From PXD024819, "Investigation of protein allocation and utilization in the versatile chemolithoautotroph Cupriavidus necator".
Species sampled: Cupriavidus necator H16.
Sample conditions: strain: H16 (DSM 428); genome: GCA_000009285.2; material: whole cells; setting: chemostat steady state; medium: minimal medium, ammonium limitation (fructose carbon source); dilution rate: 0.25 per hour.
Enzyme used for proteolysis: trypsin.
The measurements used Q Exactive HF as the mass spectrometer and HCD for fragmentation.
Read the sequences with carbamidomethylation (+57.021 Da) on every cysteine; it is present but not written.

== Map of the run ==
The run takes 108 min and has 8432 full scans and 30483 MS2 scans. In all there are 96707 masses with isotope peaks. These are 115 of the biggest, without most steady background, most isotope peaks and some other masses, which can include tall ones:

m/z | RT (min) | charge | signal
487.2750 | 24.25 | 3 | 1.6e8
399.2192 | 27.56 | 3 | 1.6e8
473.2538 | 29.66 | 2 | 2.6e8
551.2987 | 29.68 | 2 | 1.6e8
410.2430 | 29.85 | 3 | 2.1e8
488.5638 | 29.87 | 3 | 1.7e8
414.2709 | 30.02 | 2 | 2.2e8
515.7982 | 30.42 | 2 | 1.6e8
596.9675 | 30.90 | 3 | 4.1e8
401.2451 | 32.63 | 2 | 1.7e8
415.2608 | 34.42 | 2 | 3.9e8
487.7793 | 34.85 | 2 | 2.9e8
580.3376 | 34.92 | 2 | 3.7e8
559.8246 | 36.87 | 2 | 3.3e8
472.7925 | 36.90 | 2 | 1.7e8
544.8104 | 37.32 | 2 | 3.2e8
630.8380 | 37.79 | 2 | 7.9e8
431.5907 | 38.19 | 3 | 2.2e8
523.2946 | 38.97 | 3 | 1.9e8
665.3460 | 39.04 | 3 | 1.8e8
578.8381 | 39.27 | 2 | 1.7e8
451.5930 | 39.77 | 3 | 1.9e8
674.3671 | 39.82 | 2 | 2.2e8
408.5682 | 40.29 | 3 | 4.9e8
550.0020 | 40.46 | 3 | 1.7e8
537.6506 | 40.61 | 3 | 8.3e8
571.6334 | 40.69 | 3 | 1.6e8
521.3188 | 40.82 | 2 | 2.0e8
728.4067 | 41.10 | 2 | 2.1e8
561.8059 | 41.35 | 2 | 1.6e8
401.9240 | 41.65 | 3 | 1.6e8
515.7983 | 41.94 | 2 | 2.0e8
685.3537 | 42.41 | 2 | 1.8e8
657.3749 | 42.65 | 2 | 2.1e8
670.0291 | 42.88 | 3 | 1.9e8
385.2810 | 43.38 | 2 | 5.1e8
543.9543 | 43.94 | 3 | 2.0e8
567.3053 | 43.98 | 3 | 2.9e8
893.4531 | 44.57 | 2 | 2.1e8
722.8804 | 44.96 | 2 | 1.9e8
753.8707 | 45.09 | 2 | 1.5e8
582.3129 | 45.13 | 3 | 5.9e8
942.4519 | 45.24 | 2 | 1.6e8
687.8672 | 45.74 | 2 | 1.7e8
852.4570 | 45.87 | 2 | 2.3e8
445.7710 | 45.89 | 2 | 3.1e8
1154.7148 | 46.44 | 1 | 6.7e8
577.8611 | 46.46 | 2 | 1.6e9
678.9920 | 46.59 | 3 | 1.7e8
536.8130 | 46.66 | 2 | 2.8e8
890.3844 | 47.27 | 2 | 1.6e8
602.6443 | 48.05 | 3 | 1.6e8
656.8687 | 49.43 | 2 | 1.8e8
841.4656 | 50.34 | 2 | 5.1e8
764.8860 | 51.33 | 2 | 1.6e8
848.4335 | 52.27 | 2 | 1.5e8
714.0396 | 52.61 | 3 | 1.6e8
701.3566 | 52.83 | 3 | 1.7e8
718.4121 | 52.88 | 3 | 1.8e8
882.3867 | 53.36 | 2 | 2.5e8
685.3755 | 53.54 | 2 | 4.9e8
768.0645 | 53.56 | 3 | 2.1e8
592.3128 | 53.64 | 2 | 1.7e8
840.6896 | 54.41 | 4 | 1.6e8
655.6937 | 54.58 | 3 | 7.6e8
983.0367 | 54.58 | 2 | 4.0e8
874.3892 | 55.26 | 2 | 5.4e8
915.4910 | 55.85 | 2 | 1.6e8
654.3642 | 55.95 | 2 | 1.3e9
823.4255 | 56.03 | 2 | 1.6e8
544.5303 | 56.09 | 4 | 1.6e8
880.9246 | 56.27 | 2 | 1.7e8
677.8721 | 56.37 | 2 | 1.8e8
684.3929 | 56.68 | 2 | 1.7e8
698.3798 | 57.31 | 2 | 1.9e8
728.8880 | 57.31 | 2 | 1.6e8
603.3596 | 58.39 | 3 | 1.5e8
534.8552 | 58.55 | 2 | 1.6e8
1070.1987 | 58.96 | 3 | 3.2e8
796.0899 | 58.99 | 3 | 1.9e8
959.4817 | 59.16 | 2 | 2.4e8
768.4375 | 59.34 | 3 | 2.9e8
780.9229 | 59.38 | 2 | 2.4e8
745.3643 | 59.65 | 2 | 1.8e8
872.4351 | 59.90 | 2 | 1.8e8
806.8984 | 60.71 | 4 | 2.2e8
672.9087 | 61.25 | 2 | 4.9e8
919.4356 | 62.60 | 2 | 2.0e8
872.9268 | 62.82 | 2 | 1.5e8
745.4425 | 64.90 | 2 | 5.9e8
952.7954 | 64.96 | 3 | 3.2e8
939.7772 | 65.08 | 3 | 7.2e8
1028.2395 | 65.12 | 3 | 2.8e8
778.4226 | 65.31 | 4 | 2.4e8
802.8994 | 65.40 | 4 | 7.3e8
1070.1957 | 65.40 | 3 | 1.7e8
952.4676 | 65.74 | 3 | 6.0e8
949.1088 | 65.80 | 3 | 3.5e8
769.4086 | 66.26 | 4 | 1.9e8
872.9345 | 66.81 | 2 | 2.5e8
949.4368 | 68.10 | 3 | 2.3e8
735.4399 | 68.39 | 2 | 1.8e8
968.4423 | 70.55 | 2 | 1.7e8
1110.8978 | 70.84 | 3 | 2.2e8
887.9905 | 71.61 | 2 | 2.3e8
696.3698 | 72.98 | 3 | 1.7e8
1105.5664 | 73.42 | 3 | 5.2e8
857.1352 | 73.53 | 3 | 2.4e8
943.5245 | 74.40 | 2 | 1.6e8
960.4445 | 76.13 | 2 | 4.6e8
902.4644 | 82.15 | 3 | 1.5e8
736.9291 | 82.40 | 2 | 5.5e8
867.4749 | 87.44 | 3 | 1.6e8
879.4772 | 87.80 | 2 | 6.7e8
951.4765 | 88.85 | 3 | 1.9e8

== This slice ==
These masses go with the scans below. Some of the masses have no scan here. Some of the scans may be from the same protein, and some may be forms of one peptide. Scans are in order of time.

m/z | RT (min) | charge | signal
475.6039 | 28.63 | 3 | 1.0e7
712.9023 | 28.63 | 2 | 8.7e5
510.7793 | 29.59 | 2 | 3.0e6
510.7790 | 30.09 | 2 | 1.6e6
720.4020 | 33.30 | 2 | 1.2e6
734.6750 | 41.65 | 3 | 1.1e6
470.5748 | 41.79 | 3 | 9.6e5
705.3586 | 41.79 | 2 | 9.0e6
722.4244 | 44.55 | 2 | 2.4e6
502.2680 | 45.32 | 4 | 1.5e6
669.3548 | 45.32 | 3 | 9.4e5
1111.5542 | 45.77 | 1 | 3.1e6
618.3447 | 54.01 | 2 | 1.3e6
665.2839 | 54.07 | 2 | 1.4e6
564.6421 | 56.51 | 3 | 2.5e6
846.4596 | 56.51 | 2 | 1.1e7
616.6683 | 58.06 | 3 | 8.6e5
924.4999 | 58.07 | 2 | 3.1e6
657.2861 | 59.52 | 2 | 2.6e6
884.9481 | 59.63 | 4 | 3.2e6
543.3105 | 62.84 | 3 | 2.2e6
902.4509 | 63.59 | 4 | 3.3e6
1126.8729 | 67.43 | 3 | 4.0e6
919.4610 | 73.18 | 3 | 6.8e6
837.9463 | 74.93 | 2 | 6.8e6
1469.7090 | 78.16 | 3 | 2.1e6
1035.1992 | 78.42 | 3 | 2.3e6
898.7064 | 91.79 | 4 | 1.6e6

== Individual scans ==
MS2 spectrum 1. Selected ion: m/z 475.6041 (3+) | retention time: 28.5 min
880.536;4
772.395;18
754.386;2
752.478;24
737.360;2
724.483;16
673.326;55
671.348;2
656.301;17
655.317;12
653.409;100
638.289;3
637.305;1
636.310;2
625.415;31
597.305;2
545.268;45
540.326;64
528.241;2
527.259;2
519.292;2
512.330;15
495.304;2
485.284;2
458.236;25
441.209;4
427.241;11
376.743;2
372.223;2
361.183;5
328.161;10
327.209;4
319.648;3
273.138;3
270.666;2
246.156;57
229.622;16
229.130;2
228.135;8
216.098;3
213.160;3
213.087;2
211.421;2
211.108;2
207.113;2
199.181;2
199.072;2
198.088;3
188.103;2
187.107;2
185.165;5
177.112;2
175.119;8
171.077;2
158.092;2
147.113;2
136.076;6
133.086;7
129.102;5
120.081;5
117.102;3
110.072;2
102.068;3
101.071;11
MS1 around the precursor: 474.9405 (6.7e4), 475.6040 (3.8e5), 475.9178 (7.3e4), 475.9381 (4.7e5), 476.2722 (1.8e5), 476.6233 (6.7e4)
Peak annotations:
immonium Q	101.07
b2-NH3(2+)	120.08
y1-NH3	158.09
y1	175.12
int. LV-CO	185.17
int. QS-CO	188.10
int. QS-H2O	198.09
int. PD	213.09
int. LV	213.16
int. QS	216.10
int. VQ	228.14
y2-NH3	229.13
y4(2+)	229.62
y2	246.16
b6(2+)	270.67
y5(2+)	273.14
b7(2+)	327.21
y6-H2O(2+)	328.16
y3	361.18
b8(2+)	376.74
b5	427.24
y4-NH3	441.21
y4	458.24
a6	512.33
y10-H2O(2+)	519.29
y5-H2O	527.26
y5-NH3	528.24
b6	540.33
y5	545.27
a7	625.42
b7	653.41
y6-H2O	655.32
y6-NH3	656.30
y6	673.33
a8	724.48
b8	752.48
y7-H2O	754.39
y7	772.40
b9	880.54
Candidate sequences: {"RVGGGLLVQSPDAR": "99%"}
Source protein: Bifunctional purine biosynthesis protein PurH (purH, Q0KEC0)

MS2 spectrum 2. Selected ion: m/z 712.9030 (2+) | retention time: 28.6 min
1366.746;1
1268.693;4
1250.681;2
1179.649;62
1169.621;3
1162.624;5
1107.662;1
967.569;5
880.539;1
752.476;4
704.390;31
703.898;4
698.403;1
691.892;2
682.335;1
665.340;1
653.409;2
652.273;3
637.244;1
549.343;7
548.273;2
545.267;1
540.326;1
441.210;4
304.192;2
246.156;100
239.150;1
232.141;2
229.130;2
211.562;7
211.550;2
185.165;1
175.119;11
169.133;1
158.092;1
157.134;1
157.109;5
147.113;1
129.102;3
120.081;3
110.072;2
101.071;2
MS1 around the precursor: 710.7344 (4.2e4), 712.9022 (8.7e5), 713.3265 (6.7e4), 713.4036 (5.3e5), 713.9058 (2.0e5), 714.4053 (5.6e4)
The same neutral mass as scan 1, at another charge and at about the same time. The peaks in common include scan 1's b6, b7, b8, b9, y1, y2 and y5.
Peak annotations:
immonium Q	101.07
y1-H2O	157.11
y1-NH3	158.09
y1	175.12
y2-NH3	229.13
b2-NH3	239.15
y2	246.16
y4-NH3	441.21
b6	540.33
y5	545.27
b7	653.41
p-H2O(2+)	703.90
p-NH3(2+)	704.39
b8	752.48
b9	880.54
b10	967.57
b12-NH3	1162.62
y12	1169.62
b12	1179.65
b13	1250.68
y13	1268.69
Candidate sequences: {"RVGGGLLVQSPDAR": "99%"}
Source protein: Bifunctional purine biosynthesis protein PurH (purH, Q0KEC0)

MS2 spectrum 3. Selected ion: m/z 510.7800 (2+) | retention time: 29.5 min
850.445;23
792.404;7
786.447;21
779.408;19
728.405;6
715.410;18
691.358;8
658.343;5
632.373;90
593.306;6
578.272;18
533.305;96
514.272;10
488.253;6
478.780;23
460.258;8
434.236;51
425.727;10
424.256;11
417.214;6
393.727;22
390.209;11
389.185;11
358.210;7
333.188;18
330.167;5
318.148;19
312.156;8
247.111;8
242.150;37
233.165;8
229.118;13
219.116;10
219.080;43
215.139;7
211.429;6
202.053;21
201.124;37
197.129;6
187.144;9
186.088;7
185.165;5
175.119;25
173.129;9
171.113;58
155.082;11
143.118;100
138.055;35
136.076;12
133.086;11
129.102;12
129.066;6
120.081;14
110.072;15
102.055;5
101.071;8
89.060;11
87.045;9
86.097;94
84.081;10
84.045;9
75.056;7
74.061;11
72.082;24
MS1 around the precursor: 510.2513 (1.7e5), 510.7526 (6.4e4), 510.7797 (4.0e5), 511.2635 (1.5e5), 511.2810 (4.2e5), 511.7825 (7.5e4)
Peak annotations:
immonium V	72.08
immonium T	74.06
immonium L/I	86.10
a2	143.12
b2	171.11
int. VT-CO	173.13
y1	175.12
int. VT	201.12
int. AM(ox)	219.08
int. M(ox)V-CO	219.12
b3	242.15
int. M(ox)V	247.11
int. AM(ox)V	318.15
y3	333.19
y7-CH4SO(2+)	358.21
b4	389.19
y7(2+)	390.21
y8-CH4SO(2+)	393.73
y4-NH3	417.21
b5-CH4SO	424.26
y8(2+)	425.73
y4	434.24
a5	460.26
p-CH4SO(2+)	478.78
b5	488.25
y5	533.31
y6	632.37
y7-CH4SO	715.41
y7	779.41
y8-CH4SO	786.45
y8	850.45
Candidate sequences: {"GIAM(ox)VVTGTR": "99%"}
Source protein: Bifunctional purine biosynthesis protein PurH (purH, Q0KEC0)

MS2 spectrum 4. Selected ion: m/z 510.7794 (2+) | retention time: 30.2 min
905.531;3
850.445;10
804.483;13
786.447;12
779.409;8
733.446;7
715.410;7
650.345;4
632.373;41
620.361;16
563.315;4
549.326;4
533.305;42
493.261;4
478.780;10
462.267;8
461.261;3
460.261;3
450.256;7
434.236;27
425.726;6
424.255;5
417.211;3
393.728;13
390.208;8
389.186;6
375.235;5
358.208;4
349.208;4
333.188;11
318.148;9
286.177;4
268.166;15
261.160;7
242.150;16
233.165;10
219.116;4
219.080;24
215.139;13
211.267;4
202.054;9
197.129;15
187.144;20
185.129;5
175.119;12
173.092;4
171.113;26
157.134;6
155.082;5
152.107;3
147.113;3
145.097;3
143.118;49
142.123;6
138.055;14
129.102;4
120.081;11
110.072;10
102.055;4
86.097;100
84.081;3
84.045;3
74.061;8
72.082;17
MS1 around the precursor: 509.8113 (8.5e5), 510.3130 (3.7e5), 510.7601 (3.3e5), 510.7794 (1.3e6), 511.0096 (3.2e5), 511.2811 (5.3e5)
The same precursor as scan 3. Recurring here: scan 3's y3, y4, y5, y6, y7, y7(2+), y8 and y8(2+).
Peak annotations:
immonium V	72.08
immonium T	74.06
immonium L/I	86.10
a2	143.12
int. IA-CO	157.13
b2	171.11
y1	175.12
int. IA	185.13
int. AM(ox)	219.08
b3	242.15
int. AM(ox)V	318.15
y3	333.19
y7-CH4SO(2+)	358.21
b4	389.19
y7(2+)	390.21
y8-CH4SO(2+)	393.73
y4-NH3	417.21
b5-CH4SO	424.26
y8(2+)	425.73
y4	434.24
p-CH4SO(2+)	478.78
y5	533.31
y6	632.37
y7-CH4SO	715.41
y7	779.41
y8-CH4SO	786.45
y8	850.45
Candidate sequences: {"GIAM(ox)VVTGTR": "99%"}
Source protein: Bifunctional purine biosynthesis protein PurH (purH, Q0KEC0)

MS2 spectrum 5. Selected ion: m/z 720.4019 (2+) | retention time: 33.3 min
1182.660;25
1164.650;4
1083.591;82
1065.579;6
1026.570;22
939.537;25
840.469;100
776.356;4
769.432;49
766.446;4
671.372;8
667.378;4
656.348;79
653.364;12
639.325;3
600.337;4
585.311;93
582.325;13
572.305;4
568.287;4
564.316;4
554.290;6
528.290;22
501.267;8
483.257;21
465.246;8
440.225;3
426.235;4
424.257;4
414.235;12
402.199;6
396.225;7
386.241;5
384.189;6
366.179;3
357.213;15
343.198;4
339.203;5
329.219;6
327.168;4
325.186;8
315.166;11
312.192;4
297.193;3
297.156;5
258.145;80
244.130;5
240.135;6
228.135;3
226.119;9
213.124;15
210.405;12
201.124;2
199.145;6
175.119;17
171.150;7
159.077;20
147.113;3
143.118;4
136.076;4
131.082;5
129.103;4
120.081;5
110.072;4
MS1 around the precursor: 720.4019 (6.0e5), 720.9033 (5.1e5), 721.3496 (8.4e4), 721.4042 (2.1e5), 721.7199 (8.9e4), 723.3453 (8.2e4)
Peak annotations:
a2	131.08
b2	159.08
int. VV-CO	171.15
y1	175.12
int. VV	199.15
int. PQ	226.12
b3-H2O	240.14
int. VGS	244.13
b3	258.15
int. GSVA	315.17
a4	329.22
b4-H2O	339.20
int. VVGS	343.20
b4	357.21
a5	386.24
b5-H2O	396.23
b5	414.24
b6-H2O	483.26
b6	501.27
y4	528.29
y5-NH3	568.29
b7-H2O	582.33
y5	585.31
b7	600.34
y6-NH3	639.33
b8-H2O	653.36
y6	656.35
b8	671.37
b9-H2O	766.45
y7	769.43
y8	840.47
y9	939.54
y10	1026.57
y11-H2O	1065.58
y11	1083.59
y12-H2O	1164.65
y12	1182.66
Candidate sequences: {"SAVVGSVAIAGPQQR": "99%"}
Source protein: Transcriptional regulator, IclR-family (H16_B0140, Q0K4X8)

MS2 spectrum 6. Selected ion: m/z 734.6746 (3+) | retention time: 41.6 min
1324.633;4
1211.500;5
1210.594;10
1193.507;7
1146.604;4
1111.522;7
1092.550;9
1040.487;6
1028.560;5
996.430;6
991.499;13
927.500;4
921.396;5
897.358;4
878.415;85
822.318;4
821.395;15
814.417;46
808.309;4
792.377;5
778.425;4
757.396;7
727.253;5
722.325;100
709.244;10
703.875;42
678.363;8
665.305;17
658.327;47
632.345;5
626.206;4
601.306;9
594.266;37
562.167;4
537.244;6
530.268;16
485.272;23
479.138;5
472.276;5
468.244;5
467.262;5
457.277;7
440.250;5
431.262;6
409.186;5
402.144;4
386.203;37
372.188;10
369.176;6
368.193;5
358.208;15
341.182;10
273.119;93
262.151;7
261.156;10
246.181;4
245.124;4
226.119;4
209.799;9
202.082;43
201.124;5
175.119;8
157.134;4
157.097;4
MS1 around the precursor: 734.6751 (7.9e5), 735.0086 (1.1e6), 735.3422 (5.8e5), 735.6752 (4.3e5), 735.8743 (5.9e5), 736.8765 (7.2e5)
Peak annotations:
int. GV	157.10
y1	175.12
b2	202.08
a3	245.12
y2	262.15
b3	273.12
a4	358.21
b4-H2O	368.19
b4-NH3	369.18
b4	386.20
y3	409.19
int. AIVF	431.26
a5	457.28
b5-H2O	467.26
b5-NH3	468.24
b5	485.27
y5-CH4SO	530.27
y4	537.24
y5	594.27
y6-CH4SO	601.31
b6	632.35
y7-CH4SO	658.33
y6	665.31
y7	722.33
y8-CH4SO	757.40
b7	792.38
y9-CH4SO	814.42
y8	821.40
y9	878.42
y10-CH4SO	927.50
y10	991.50
y11	1092.55
b12-H2O	1193.51
Candidate sequences: {"SNAIVFCGGGM(ox)TLGVGAGQM(ox)SR": "99%"}
Source protein: Bifunctional purine biosynthesis protein PurH (purH, Q0KEC0)

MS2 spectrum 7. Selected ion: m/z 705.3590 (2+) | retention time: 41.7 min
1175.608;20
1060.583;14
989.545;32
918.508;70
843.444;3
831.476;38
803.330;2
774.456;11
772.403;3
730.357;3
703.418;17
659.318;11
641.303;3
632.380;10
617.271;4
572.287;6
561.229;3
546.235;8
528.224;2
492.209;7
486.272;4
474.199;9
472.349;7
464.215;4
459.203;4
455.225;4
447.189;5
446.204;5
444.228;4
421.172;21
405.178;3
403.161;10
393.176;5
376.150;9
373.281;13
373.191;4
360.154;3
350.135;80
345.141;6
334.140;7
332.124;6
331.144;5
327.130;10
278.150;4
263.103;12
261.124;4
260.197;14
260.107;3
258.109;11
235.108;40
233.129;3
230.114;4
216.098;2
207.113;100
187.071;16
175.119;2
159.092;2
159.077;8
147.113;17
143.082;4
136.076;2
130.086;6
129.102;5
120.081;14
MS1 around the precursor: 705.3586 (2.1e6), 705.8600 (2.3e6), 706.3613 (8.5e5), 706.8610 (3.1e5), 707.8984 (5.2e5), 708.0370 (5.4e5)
Peak annotations:
immonium F	120.08
y1-H2O	129.10
y1-NH3	130.09
int. AA	143.08
y1	147.11
int. AS	159.08
int. DA	187.07
a2	207.11
int. ASG	216.10
int. AAS	230.11
b2	235.11
int. DAA	258.11
int. CV	260.11
y2	260.20
int. FD	263.10
int. ACV	331.14
b3-H2O	332.12
int. FDA	334.14
int. DAAS	345.14
b3	350.14
int. CVI	373.19
y3	373.28
a4	393.18
b4-H2O	403.16
int. FDAA	405.18
b4	421.17
int. ACVI	444.23
a5	464.22
y4	472.35
b5-H2O	474.20
y10-H2O(2+)	486.27
b5	492.21
b6-H2O	561.23
y5	632.38
y6	703.42
y7	774.46
y8	831.48
y9	918.51
y10	989.55
y11	1060.58
y12	1175.61
Candidate sequences: {"SFDAASGAACVIIK": "99%"}
Source protein: Bifunctional purine biosynthesis protein PurH (purH, Q0KEC0)

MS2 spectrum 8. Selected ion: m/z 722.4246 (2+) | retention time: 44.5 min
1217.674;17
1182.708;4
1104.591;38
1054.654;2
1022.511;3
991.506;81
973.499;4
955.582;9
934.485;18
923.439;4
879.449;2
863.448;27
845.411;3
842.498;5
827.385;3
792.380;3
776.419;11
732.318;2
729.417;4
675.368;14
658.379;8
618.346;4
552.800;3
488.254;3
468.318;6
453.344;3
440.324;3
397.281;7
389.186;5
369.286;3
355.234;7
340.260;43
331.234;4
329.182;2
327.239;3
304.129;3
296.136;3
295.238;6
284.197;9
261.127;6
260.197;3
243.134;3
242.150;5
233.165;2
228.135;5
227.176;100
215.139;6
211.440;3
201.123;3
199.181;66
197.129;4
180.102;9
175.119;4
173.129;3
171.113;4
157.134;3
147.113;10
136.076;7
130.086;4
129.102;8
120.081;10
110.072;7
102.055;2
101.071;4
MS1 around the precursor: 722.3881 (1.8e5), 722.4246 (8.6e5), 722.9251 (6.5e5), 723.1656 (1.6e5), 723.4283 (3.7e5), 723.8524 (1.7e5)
Peak annotations:
immonium E	102.06
y1-H2O	129.10
y1-NH3	130.09
y1	147.11
int. LG	171.11
a2	199.18
b2	227.18
int. LGA	242.15
y2	260.20
int. ILG	284.20
y7-H2O(2+)	329.18
y3	331.23
b3	340.26
int. ILGA	355.23
int. IILG	397.28
b4	453.34
y12(2+)	552.80
y6	618.35
y7	675.37
y8	776.42
y9	863.45
y10	934.49
y11-H2O	973.50
y11	991.51
y12	1104.59
y13	1217.67
Candidate sequences: {"LIILGASTGGTEAIK": "99%"}
Source protein: Protein-glutamate methylesterase/protein-glutamine glutaminase (cheB, Q0K4N0)

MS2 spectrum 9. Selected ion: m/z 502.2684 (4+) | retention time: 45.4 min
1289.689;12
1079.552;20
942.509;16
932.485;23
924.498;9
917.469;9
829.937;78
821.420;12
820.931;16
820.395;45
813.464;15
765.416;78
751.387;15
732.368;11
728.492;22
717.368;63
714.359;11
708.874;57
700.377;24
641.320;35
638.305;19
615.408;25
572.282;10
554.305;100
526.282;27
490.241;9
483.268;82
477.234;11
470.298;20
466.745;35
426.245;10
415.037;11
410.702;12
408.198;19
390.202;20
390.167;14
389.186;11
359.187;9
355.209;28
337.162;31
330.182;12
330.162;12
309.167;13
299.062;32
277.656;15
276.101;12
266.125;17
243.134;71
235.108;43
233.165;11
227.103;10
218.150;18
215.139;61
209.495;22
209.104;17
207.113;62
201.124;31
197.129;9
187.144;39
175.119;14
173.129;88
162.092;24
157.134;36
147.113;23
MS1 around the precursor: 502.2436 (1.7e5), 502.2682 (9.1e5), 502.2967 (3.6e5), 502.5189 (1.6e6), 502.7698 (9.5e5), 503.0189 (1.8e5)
Peak annotations:
y1	147.11
y2-NH3	201.12
a2	207.11
int. AH	209.10
int. IE-CO	215.14
y2	218.15
b2	235.11
int. IE	243.13
int. GAH	266.13
y6(2+)	277.66
b3-H2O	330.18
int. AGAH	337.16
y3	355.21
y7(2+)	359.19
y4	426.25
b8(2+)	466.75
b4	477.23
y5	483.27
int. GERF	490.24
y6	554.31
y13(2+)	708.87
y7	717.37
y14(2+)	765.42
y15-H2O(2+)	820.93
y15-NH3(2+)	821.42
y15(2+)	829.94
b8	932.49
b9	1079.55
b11	1289.69
Candidate sequences: {"FSIELGERFPLYAGAHAK": "99%"}
Source protein: Transcriptional regulator, IclR-family (H16_B0140, Q0K4X8)

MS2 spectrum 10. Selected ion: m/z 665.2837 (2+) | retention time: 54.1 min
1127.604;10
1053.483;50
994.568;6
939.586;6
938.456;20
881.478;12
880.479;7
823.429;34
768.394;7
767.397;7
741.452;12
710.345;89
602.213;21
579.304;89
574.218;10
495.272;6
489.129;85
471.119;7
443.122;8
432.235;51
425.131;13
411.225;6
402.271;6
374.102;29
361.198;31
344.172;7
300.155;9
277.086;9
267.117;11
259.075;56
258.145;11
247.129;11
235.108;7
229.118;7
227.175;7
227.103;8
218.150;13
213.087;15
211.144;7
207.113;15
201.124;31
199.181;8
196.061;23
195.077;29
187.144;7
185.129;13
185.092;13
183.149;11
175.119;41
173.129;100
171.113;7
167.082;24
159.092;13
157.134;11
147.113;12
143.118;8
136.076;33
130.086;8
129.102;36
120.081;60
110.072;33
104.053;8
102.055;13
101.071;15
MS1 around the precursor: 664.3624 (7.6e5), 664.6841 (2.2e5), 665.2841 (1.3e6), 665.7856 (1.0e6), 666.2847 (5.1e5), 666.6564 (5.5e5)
Peak annotations:
a1	102.06
immonium M	104.05
immonium F	120.08
immonium W	159.09
y1	175.12
int. DL-CO	201.12
b2-CH4SO	213.09
int. DL	229.12
b2-H2O	259.08
b2	277.09
y2-NH3	344.17
y2	361.20
b3-H2O	374.10
y3	432.24
b4-H2O	489.13
y4	579.30
b5-H2O	602.21
y5	710.35
y6	823.43
y7	938.46
y8	1053.48
Candidate sequences: {"EM(ox)DDLMFAWR": "99%"}
Source protein: Bifunctional purine biosynthesis protein PurH (purH, Q0KEC0)

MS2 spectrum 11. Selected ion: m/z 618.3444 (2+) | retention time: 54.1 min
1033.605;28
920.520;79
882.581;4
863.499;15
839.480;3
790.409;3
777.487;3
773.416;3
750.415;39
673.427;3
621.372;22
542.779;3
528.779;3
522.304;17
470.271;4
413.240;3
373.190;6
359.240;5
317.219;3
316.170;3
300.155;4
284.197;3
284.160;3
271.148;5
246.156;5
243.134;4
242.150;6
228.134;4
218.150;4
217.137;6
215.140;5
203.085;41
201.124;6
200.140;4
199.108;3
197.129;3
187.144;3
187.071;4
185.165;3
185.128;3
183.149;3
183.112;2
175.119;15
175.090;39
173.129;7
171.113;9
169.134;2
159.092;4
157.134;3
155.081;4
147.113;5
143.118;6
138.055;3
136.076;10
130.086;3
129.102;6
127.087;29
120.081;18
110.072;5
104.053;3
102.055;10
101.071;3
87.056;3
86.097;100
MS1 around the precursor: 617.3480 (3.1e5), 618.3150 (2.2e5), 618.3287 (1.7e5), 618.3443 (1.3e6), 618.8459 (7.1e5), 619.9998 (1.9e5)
Peak annotations:
immonium L/I	86.10
immonium E	102.06
immonium M	104.05
immonium Y	136.08
int. IG-CO	143.12
int. LA-CO	157.13
int. IG	171.11
a2	175.09
y1	175.12
int. LA	185.13
b2	203.09
int. LE-CO	215.14
int. LE	243.13
y2	246.16
int. IGL	284.20
int. GLE	300.16
b3	316.17
y3	359.24
b4	373.19
int. IGLE	413.24
y4	522.30
y5	621.37
y6	750.42
y7	863.50
y8	920.52
y9	1033.61
Candidate sequences: {"AMIGLEVYLAR": "99%"}
Source protein: Carboxymuconolactone decarboxylase-like domain-containing protein (H16_A0964, Q0KD14)

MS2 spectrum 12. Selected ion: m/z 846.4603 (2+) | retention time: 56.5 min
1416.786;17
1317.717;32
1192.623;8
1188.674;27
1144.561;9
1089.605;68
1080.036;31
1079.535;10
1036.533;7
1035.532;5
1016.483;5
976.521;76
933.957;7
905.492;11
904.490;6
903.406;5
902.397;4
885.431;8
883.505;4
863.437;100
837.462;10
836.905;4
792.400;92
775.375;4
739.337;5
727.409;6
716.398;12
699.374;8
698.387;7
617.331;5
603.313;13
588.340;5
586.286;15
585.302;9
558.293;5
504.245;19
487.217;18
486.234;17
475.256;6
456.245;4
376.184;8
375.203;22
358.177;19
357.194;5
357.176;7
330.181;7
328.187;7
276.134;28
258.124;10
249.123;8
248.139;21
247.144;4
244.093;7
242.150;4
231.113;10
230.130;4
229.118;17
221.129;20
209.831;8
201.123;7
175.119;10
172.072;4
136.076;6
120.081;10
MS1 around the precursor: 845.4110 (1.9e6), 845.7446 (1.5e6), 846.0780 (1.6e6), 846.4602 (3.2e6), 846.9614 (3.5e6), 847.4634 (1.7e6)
Peak annotations:
immonium F	120.08
y1	175.12
int. VE-CO	201.12
int. VE	229.12
int. FV	247.14
a2	248.14
b2-H2O	258.12
b2	276.13
int. VEV	328.19
b3-H2O	357.19
b3-NH3	358.18
b3	375.20
int. FVE	376.18
int. FVEV	475.26
b4-H2O	486.23
b4-NH3	487.22
b4	504.25
b5-H2O	585.30
b5-NH3	586.29
b5	603.31
b6-H2O	698.39
b6-NH3	699.37
b6	716.40
y8-NH3	775.38
y8	792.40
p-H2O(2+)	837.46
y9	863.44
y10	976.52
y11	1089.61
y12	1188.67
y13	1317.72
y14	1416.79
Candidate sequences: {"QFVEVLIAPSFSAGAR": "99%"}
Source protein: Bifunctional purine biosynthesis protein PurH (purH, Q0KEC0)

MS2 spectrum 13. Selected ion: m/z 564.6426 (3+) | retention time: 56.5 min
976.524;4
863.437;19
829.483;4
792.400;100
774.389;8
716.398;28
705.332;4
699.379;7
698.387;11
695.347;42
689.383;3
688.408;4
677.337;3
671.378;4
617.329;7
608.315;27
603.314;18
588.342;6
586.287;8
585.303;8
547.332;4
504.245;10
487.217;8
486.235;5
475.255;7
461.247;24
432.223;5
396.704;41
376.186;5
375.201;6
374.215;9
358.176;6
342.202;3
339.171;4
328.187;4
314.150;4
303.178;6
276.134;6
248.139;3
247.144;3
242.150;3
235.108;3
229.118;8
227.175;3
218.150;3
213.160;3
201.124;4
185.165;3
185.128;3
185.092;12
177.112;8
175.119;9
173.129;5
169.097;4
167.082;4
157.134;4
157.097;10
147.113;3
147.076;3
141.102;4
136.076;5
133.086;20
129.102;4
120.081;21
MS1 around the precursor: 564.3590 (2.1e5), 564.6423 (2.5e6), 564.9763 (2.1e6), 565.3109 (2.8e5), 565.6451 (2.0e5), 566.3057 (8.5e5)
The same neutral mass as scan 12, at another charge and at about the same time. Shared peaks include that scan's b3, b4, b5, b6, y1, y8, y9 and y10.
Peak annotations:
immonium F	120.08
int. AP-CO	141.10
int. PS-CO	157.10
int. IA-CO	157.13
int. PS-H2O	167.08
int. AP	169.10
y1	175.12
int. PS	185.09
int. IA	185.13
int. VL-CO	185.17
int. VE-CO	201.12
int. VL	213.16
int. LI	227.18
int. VE	229.12
int. SF	235.11
int. FV	247.14
a2	248.14
b2	276.13
y3	303.18
int. VEV	328.19
y7-H2O(2+)	339.17
int. EVL	342.20
b3-NH3	358.18
y4	374.22
b3	375.20
int. FVE	376.19
y8(2+)	396.70
y9(2+)	432.22
y5	461.25
int. FVEV	475.26
b4-H2O	486.24
b4-NH3	487.22
b4	504.25
b5-H2O	585.30
b5-NH3	586.29
b5	603.31
y6	608.32
y7-H2O	677.34
a6	688.41
y7	695.35
b6-H2O	698.39
b6	716.40
y8-H2O	774.39
y8	792.40
b7	829.48
y9	863.44
y10	976.52
Candidate sequences: {"QFVEVLIAPSFSAGAR": "99%"}
Source protein: Bifunctional purine biosynthesis protein PurH (purH, Q0KEC0)

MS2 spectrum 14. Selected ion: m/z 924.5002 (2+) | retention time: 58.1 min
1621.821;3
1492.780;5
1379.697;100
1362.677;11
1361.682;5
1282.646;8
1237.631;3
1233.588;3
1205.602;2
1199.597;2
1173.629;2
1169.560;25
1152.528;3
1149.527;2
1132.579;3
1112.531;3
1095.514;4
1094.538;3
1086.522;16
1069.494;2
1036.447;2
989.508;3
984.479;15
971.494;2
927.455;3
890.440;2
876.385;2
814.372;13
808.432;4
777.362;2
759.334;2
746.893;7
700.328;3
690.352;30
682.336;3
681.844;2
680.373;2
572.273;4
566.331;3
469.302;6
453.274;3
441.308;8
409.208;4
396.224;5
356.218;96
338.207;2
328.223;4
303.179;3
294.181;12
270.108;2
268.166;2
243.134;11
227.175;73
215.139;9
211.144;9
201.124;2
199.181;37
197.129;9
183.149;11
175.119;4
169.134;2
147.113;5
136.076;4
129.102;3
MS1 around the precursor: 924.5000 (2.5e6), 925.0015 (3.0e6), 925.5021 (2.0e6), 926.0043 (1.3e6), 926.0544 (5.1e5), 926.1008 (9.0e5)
Peak annotations:
y1-H2O	129.10
immonium Y	136.08
y1	147.11
int. IP-CO	183.15
a2	199.18
int. IP	211.14
int. LE-CO	215.14
b2	227.18
int. LE	243.13
int. PLG	268.17
y2	294.18
a3	328.22
b3-H2O	338.21
b3	356.22
int. PLGQ	396.22
y3	409.21
a4	441.31
int. LEIP	453.27
b4	469.30
int. PLGQGI	566.33
y4	572.27
y12-NH3(2+)	681.84
y12(2+)	690.35
y5	700.33
y13(2+)	746.89
y6	814.37
y7	927.46
y8	984.48
y9-NH3	1095.51
y9	1112.53
y10-NH3	1152.53
y10	1169.56
y11	1282.65
y12-H2O	1361.68
y12-NH3	1362.68
y12	1379.70
y13	1492.78
y14	1621.82
Candidate sequences: {"LLEIPLGQGINQYDFK": "99%"}
Source protein: Bifunctional purine biosynthesis protein PurH (purH, Q0KEC0)

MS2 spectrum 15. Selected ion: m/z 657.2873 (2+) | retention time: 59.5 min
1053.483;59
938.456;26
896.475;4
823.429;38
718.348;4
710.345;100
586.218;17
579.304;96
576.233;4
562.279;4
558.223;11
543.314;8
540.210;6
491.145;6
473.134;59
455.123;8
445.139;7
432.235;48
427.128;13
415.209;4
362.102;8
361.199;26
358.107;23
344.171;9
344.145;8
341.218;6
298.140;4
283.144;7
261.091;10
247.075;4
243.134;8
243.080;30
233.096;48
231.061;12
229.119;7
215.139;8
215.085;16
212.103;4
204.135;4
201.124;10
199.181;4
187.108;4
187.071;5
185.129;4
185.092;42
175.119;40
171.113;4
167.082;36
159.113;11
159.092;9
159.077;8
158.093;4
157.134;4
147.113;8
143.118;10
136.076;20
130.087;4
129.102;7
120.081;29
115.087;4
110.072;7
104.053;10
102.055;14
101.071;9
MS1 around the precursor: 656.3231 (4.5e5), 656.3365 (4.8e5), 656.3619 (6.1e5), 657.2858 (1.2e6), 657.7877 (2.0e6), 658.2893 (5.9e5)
Compared with scan 10, the neutral mass is about 15.99 Da lighter. Recurring here: scan 10's y1, y2, y3, y4, y5, y6, y7 and y8. Moved by the same mass: that scan's b2 to 261.09.
Peak annotations:
a1	102.06
immonium M	104.05
immonium F	120.08
y1-NH3	158.09
immonium W	159.09
y1	175.12
int. DL-CO	201.12
int. DL	229.12
int. DD	231.06
a2	233.10
b2-H2O	243.08
int. MD	247.08
b2	261.09
int. DDL	344.15
y2-NH3	344.17
b3-H2O	358.11
y2	361.20
int. MDD	362.10
y3-NH3	415.21
y3	432.24
b4-H2O	473.13
b4	491.15
y4-NH3	562.28
y4	579.30
b5-H2O	586.22
y5	710.35
y6	823.43
y7	938.46
y8	1053.48
Candidate sequences: {"EMDDLMFAWR": "99%"}
Source protein: Bifunctional purine biosynthesis protein PurH (purH, Q0KEC0)

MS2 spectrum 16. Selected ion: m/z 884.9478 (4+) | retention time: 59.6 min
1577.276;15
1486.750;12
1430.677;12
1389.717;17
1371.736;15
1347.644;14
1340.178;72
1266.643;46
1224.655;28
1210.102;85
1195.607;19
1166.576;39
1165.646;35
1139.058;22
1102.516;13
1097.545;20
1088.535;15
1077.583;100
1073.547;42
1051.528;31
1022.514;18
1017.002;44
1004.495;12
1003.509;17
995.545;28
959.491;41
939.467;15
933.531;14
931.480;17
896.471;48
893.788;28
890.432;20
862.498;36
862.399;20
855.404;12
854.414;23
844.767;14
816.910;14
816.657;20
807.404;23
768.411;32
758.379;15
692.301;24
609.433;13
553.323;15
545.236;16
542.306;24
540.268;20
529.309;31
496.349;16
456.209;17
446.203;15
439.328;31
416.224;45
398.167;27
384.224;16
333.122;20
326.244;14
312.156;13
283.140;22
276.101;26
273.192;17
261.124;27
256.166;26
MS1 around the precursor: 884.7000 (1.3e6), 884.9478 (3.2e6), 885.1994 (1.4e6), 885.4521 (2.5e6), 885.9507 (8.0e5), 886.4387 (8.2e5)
Peak annotations:
b3	256.17
b4	384.22
y4	553.32
y6	768.41
y22(3+)	844.77
y23(3+)	893.79
y7	896.47
y17(2+)	959.49
y8	995.55
y26(3+)	1003.51
y18(2+)	1017.00
y27(3+)	1022.51
y28(3+)	1051.53
y19(2+)	1073.55
y10	1165.65
y20(2+)	1166.58
y21(2+)	1210.10
y22(2+)	1266.64
y23(2+)	1340.18
y24(2+)	1389.72
b14-NH3	1486.75
Candidate sequences: {"LAAQSGETVFLSWLDGHEGLCVGLVQSQHQLR picked at isotope +1": "99%"}
Source protein: Transcriptional regulator, IclR-family (H16_B0140, Q0K4X8)

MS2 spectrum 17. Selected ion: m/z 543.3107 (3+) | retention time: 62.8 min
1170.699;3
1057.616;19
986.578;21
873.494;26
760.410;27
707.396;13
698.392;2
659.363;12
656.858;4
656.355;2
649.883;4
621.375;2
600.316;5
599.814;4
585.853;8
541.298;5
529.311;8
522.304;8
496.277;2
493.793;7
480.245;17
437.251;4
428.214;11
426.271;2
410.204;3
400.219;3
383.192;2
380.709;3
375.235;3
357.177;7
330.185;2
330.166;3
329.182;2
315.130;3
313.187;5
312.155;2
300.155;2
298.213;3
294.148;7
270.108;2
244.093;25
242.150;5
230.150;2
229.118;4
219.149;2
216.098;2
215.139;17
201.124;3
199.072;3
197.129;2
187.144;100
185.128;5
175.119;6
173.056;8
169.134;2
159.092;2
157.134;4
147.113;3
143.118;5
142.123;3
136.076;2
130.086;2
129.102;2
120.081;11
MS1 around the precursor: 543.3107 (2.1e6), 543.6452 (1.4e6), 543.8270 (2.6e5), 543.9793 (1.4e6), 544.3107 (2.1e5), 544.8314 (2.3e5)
Peak annotations:
immonium F	120.08
int. AL-CO	157.13
int. DG	173.06
y1	175.12
int. AL	185.13
a2	187.14
b2-H2O	197.13
int. TV	201.12
b2	215.14
int. LD	229.12
int. GAL	242.15
int. DGA	244.09
int. LAL	298.21
b3-H2O	312.16
int. GALA	313.19
b3	330.17
y5(2+)	330.19
int. LDGA	357.18
y3	375.24
y6(2+)	380.71
y7(2+)	437.25
y8(2+)	493.79
y4	522.30
y9(2+)	529.31
y10(2+)	585.85
y11(2+)	621.38
y12(2+)	649.88
y5	659.36
y13-H2O(2+)	698.39
y13(2+)	707.40
y6	760.41
y7	873.49
y8	986.58
y9	1057.62
y10	1170.70
Candidate sequences: {"TLDGALALLTHFTVR": "99%"}
Source protein: Transcriptional regulator, IclR-family (H16_B0140, Q0K4X8)

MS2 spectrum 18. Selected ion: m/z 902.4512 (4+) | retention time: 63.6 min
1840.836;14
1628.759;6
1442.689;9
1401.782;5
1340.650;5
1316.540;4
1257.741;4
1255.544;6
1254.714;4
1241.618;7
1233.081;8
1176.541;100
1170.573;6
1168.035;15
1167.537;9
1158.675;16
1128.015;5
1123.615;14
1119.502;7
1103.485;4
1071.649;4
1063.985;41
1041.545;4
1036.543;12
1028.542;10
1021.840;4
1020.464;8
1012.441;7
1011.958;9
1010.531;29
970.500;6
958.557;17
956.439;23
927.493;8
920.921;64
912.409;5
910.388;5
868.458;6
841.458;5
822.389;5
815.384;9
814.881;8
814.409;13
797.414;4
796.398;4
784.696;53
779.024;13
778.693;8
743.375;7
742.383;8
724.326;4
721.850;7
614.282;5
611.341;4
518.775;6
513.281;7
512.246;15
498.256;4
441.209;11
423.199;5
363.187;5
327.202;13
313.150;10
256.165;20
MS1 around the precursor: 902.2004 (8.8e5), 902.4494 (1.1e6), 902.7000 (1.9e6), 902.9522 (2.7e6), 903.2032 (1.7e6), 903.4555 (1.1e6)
Peak annotations:
b3	256.17
int. PQS	313.15
b4	327.20
y3	363.19
int. PQSQ	441.21
int. PQSQA	512.25
b5	513.28
y8(2+)	518.78
y15(3+)	614.28
y11(2+)	721.85
b7	743.38
y20(3+)	784.70
b8-H2O	796.40
b8	814.41
y13(2+)	814.88
y13(2+)+i	815.38
y21(3+)	822.39
y15-NH3(2+)	912.41
y15(2+)	920.92
b9	927.49
y16(2+)	956.44
b10-H2O	1010.53
y17-NH3(2+)	1011.96
y17(2+)	1020.46
b10	1028.54
y8	1036.54
y18(2+)	1063.99
y19-NH3(2+)	1119.50
b11-H2O	1123.62
y19(2+)	1128.02
y20-H2O(2+)	1167.54
y20-NH3(2+)	1168.04
y20(2+)	1176.54
y21(2+)	1233.08
b12	1254.71
y11	1442.69
y13	1628.76
y15	1840.84
Candidate sequences: {"AALAWTEALTLLPQSQAPDADYQDLREQFSEK picked at isotope +1": "99%"}
Source protein: Carboxymuconolactone decarboxylase-like domain-containing protein (H16_A0964, Q0KD14)

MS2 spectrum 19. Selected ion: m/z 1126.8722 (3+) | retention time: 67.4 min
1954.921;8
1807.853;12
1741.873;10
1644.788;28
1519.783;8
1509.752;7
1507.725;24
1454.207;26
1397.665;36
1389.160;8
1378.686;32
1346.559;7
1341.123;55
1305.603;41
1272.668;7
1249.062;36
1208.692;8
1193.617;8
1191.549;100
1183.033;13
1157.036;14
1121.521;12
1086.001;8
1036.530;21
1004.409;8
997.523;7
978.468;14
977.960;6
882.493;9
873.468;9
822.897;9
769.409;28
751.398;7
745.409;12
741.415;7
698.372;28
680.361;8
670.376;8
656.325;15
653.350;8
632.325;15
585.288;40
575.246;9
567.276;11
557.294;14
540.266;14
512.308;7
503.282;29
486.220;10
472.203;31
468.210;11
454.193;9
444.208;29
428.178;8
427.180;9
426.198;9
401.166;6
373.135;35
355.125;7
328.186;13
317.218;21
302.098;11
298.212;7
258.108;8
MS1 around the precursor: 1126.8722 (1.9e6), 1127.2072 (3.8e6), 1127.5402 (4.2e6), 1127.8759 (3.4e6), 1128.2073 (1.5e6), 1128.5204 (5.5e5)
Peak annotations: nothing assigned
Candidate sequences: unidentified

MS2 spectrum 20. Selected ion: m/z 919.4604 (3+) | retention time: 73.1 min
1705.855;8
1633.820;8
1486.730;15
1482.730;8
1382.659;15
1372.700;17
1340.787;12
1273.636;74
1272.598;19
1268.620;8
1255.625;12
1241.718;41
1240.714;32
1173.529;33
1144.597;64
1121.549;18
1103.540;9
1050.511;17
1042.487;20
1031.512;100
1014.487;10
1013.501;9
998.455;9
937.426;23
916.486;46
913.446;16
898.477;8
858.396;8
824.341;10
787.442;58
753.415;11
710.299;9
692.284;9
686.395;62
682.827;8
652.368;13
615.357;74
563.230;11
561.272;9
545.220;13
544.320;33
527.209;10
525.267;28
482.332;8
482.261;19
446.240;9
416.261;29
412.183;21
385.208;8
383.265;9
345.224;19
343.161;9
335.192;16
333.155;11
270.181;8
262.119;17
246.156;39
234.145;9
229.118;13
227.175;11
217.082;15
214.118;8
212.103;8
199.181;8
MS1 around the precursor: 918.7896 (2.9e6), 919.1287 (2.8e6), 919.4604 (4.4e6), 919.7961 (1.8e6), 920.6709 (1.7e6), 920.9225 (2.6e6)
Peak annotations:
int. II-CO	199.18
int. NV	214.12
b2	217.08
int. II	227.18
int. VE	229.12
y2	246.16
int. FN	262.12
int. AFN	333.16
int. NVE	343.16
y3	345.22
y4	416.26
int. IAFN	446.24
y5	544.32
b6-H2O	545.22
b6	563.23
y6	615.36
y7	686.40
b7-H2O	692.28
b7	710.30
y8	787.44
b9	824.34
y9-H2O	898.48
y9	916.49
b10	937.43
y10-H2O	1013.50
y10-NH3	1014.49
y10	1031.51
b11	1050.51
b12-H2O	1103.54
b12	1121.55
y11	1144.60
y12-H2O	1255.63
b13	1268.62
y12	1273.64
y13	1372.70
b14	1382.66
y15	1633.82
b17-H2O	1705.86
Candidate sequences: {"TDSTSAFGGIIAFNVELDETAAQAVAR picked at isotope +2": "99%"}
Source protein: Bifunctional purine biosynthesis protein PurH (purH, Q0KEC0)

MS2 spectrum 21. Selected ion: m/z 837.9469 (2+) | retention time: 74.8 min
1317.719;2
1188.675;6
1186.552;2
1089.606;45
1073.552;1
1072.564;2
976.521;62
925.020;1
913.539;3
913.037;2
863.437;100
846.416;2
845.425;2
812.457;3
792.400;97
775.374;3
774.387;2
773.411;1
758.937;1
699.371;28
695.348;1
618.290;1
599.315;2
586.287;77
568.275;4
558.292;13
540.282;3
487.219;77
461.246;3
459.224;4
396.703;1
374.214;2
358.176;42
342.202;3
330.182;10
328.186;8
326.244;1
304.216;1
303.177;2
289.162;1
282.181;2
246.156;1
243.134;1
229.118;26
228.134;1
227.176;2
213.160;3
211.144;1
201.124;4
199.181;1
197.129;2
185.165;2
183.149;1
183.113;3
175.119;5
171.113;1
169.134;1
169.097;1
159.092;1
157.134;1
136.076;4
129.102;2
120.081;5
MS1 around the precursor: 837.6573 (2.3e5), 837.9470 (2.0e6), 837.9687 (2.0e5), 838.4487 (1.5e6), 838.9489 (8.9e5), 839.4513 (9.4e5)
Relative to scan 13, the neutral mass is about 17.03 Da lighter. The peaks in common include that scan's y3, y4, y5, y7, y8, y8(2+), y9 and y10. Shifted by that mass: scan 13's b3 to 358.18, b4 to 487.22, b5 to 586.29, b6 to 699.37, b7 to 812.46.
Peak annotations:
immonium F	120.08
int. AP	169.10
y1	175.12
int. VL-CO	185.17
int. LI-CO	199.18
int. VE-CO	201.12
int. VL	213.16
int. LI	227.18
int. VE	229.12
y2	246.16
int. IAP	282.18
y3	303.18
int. VLI	326.24
int. VEV	328.19
a3	330.18
int. EVL	342.20
b3	358.18
y4	374.21
y8(2+)	396.70
a4	459.22
y5	461.25
b4	487.22
a5	558.29
b5-H2O	568.28
b5	586.29
y7	695.35
b6	699.37
y8-H2O	774.39
y8-NH3	775.37
y8	792.40
b7	812.46
y9-H2O	845.43
y9-NH3	846.42
y9	863.44
y10	976.52
y11	1089.61
y12	1188.68
y13	1317.72
Candidate sequences: {"(pyro)-QFVEVLIAPSFSAGAR": "99%"}
Source protein: Bifunctional purine biosynthesis protein PurH (purH, Q0KEC0)

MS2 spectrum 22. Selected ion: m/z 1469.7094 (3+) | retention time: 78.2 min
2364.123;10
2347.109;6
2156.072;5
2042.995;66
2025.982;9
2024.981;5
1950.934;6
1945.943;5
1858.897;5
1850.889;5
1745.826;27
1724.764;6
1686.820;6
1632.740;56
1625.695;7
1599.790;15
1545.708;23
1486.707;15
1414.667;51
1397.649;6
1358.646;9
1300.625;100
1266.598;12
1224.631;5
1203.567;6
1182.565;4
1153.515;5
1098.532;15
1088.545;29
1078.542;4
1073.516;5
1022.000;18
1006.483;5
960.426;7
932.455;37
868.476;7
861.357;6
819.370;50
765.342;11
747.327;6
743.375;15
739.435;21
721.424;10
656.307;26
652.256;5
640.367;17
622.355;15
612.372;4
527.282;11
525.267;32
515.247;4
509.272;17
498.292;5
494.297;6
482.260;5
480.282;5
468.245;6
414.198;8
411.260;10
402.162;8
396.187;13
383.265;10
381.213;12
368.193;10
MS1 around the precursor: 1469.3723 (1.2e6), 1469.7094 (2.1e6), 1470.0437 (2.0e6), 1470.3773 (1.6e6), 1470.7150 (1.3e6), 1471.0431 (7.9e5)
Peak annotations: nothing assigned
Candidate sequences: not identified

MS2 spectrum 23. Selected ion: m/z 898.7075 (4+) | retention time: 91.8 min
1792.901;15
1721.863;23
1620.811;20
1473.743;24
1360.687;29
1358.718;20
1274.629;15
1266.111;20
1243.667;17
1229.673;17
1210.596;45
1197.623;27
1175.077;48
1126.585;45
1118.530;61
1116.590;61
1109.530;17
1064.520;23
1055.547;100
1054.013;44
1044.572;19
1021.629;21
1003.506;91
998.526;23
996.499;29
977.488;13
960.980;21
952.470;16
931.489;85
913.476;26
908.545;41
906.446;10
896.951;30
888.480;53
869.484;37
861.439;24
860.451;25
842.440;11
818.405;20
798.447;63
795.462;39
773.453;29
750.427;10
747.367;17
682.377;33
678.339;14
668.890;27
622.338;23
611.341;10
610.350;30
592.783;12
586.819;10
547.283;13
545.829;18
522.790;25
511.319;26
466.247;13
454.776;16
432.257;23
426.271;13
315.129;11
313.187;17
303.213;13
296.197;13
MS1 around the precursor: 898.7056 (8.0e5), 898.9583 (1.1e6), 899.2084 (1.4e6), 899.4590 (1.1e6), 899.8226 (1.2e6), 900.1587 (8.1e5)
Peak annotations:
y2	303.21
int. ALQ	313.19
int. DAQ	315.13
b4	426.27
y3	432.26
y4	547.28
y6	773.45
b8-H2O	842.44
b8	860.45
y14(2+)	861.44
y7	888.48
y15(2+)	896.95
b9-H2O	913.48
b9	931.49
y16-NH3(2+)	952.47
y16(2+)	960.98
y17(2+)	996.50
y8	1003.51
b10	1044.57
y18(2+)	1054.01
y19-H2O(2+)	1109.53
y9	1116.59
y19(2+)	1118.53
y20(2+)	1175.08
y21(2+)	1210.60
y10	1229.67
b12	1243.67
y22-NH3(2+)	1266.11
y22(2+)	1274.63
y11	1358.72
y12	1473.74
y13	1620.81
y14	1721.86
y15	1792.90
Candidate sequences: {"LALQTFDAALQALEDAQATFDEILN(deam)DLLDEKR": "99%"}
Source protein: Uncharacterized protein (H16_B1963, Q0JZS9)

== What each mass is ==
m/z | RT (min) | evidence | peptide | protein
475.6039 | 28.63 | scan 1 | RVGGGLLVQSPDAR | purH
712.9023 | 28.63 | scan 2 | RVGGGLLVQSPDAR | purH
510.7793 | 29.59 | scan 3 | GIAM(ox)VVTGTR | purH
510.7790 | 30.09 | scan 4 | GIAM(ox)VVTGTR | purH
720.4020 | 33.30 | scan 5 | SAVVGSVAIAGPQQR | Transcriptional regulator, IclR-family (Q0K4X8)
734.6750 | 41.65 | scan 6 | SNAIVFCGGGM(ox)TLGVGAGQM(ox)SR | purH
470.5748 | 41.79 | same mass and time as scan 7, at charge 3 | SFDAASGAACVIIK | purH
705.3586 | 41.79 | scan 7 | SFDAASGAACVIIK | purH
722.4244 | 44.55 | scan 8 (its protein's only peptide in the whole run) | LIILGASTGGTEAIK | cheB (rests on one peptide)
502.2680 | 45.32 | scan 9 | FSIELGERFPLYAGAHAK | Transcriptional regulator, IclR-family (Q0K4X8)
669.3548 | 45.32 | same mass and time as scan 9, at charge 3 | FSIELGERFPLYAGAHAK | Transcriptional regulator, IclR-family (Q0K4X8)
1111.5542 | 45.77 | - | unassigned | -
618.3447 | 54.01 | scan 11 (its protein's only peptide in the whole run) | AMIGLEVYLAR | Carboxymuconolactone decarboxylase-like domain-containing protein (Q0KD14) (rests on one peptide)
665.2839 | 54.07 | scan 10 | EM(ox)DDLMFAWR | purH
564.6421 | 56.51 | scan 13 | QFVEVLIAPSFSAGAR | purH
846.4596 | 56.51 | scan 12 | QFVEVLIAPSFSAGAR | purH
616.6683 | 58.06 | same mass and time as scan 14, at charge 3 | LLEIPLGQGINQYDFK | purH
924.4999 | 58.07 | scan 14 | LLEIPLGQGINQYDFK | purH
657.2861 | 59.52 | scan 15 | EMDDLMFAWR | purH
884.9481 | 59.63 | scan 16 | LAAQSGETVFLSWLDGHEGLCVGLVQSQHQLR picked at isotope +1 | Transcriptional regulator, IclR-family (Q0K4X8)
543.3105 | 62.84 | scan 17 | TLDGALALLTHFTVR | Transcriptional regulator, IclR-family (Q0K4X8)
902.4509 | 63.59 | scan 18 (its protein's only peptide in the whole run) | AALAWTEALTLLPQSQAPDADYQDLREQFSEK picked at isotope +1 | Carboxymuconolactone decarboxylase-like domain-containing protein (Q0KD14) (rests on one peptide)
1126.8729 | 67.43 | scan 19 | unassigned | -
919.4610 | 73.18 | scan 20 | TDSTSAFGGIIAFNVELDETAAQAVAR picked at isotope +2 | purH
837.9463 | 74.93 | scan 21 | (pyro)-QFVEVLIAPSFSAGAR | purH
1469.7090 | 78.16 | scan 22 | unassigned | -
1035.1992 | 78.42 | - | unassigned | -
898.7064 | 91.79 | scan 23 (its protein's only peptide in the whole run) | LALQTFDAALQALEDAQATFDEILN(deam)DLLDEKR | Uncharacterized protein (Q0JZS9) (rests on one peptide)

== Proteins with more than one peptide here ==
- Scans 1, 2, 3, 4, 6, 7, 10, 12, 13, 14, 15, 20 and 21: 8 peptides of Bifunctional purine biosynthesis protein PurH (purH, Q0KEC0). These scans cover residues 271-284, 307-349, 360-389, 408-417, 424-445 and 511-520 of its 524 residues.
- Scans 5, 9, 16 and 17: 4 peptides of Transcriptional regulator, IclR-family (H16_B0140, Q0K4X8). These scans cover residues 23-37, 109-158 and 227-241 of its 269 residues.
- Scans 11 and 18: 2 peptides of Carboxymuconolactone decarboxylase-like domain-containing protein (H16_A0964, Q0KD14). These scans cover residues 30-40 and 100-131 of its 160 residues.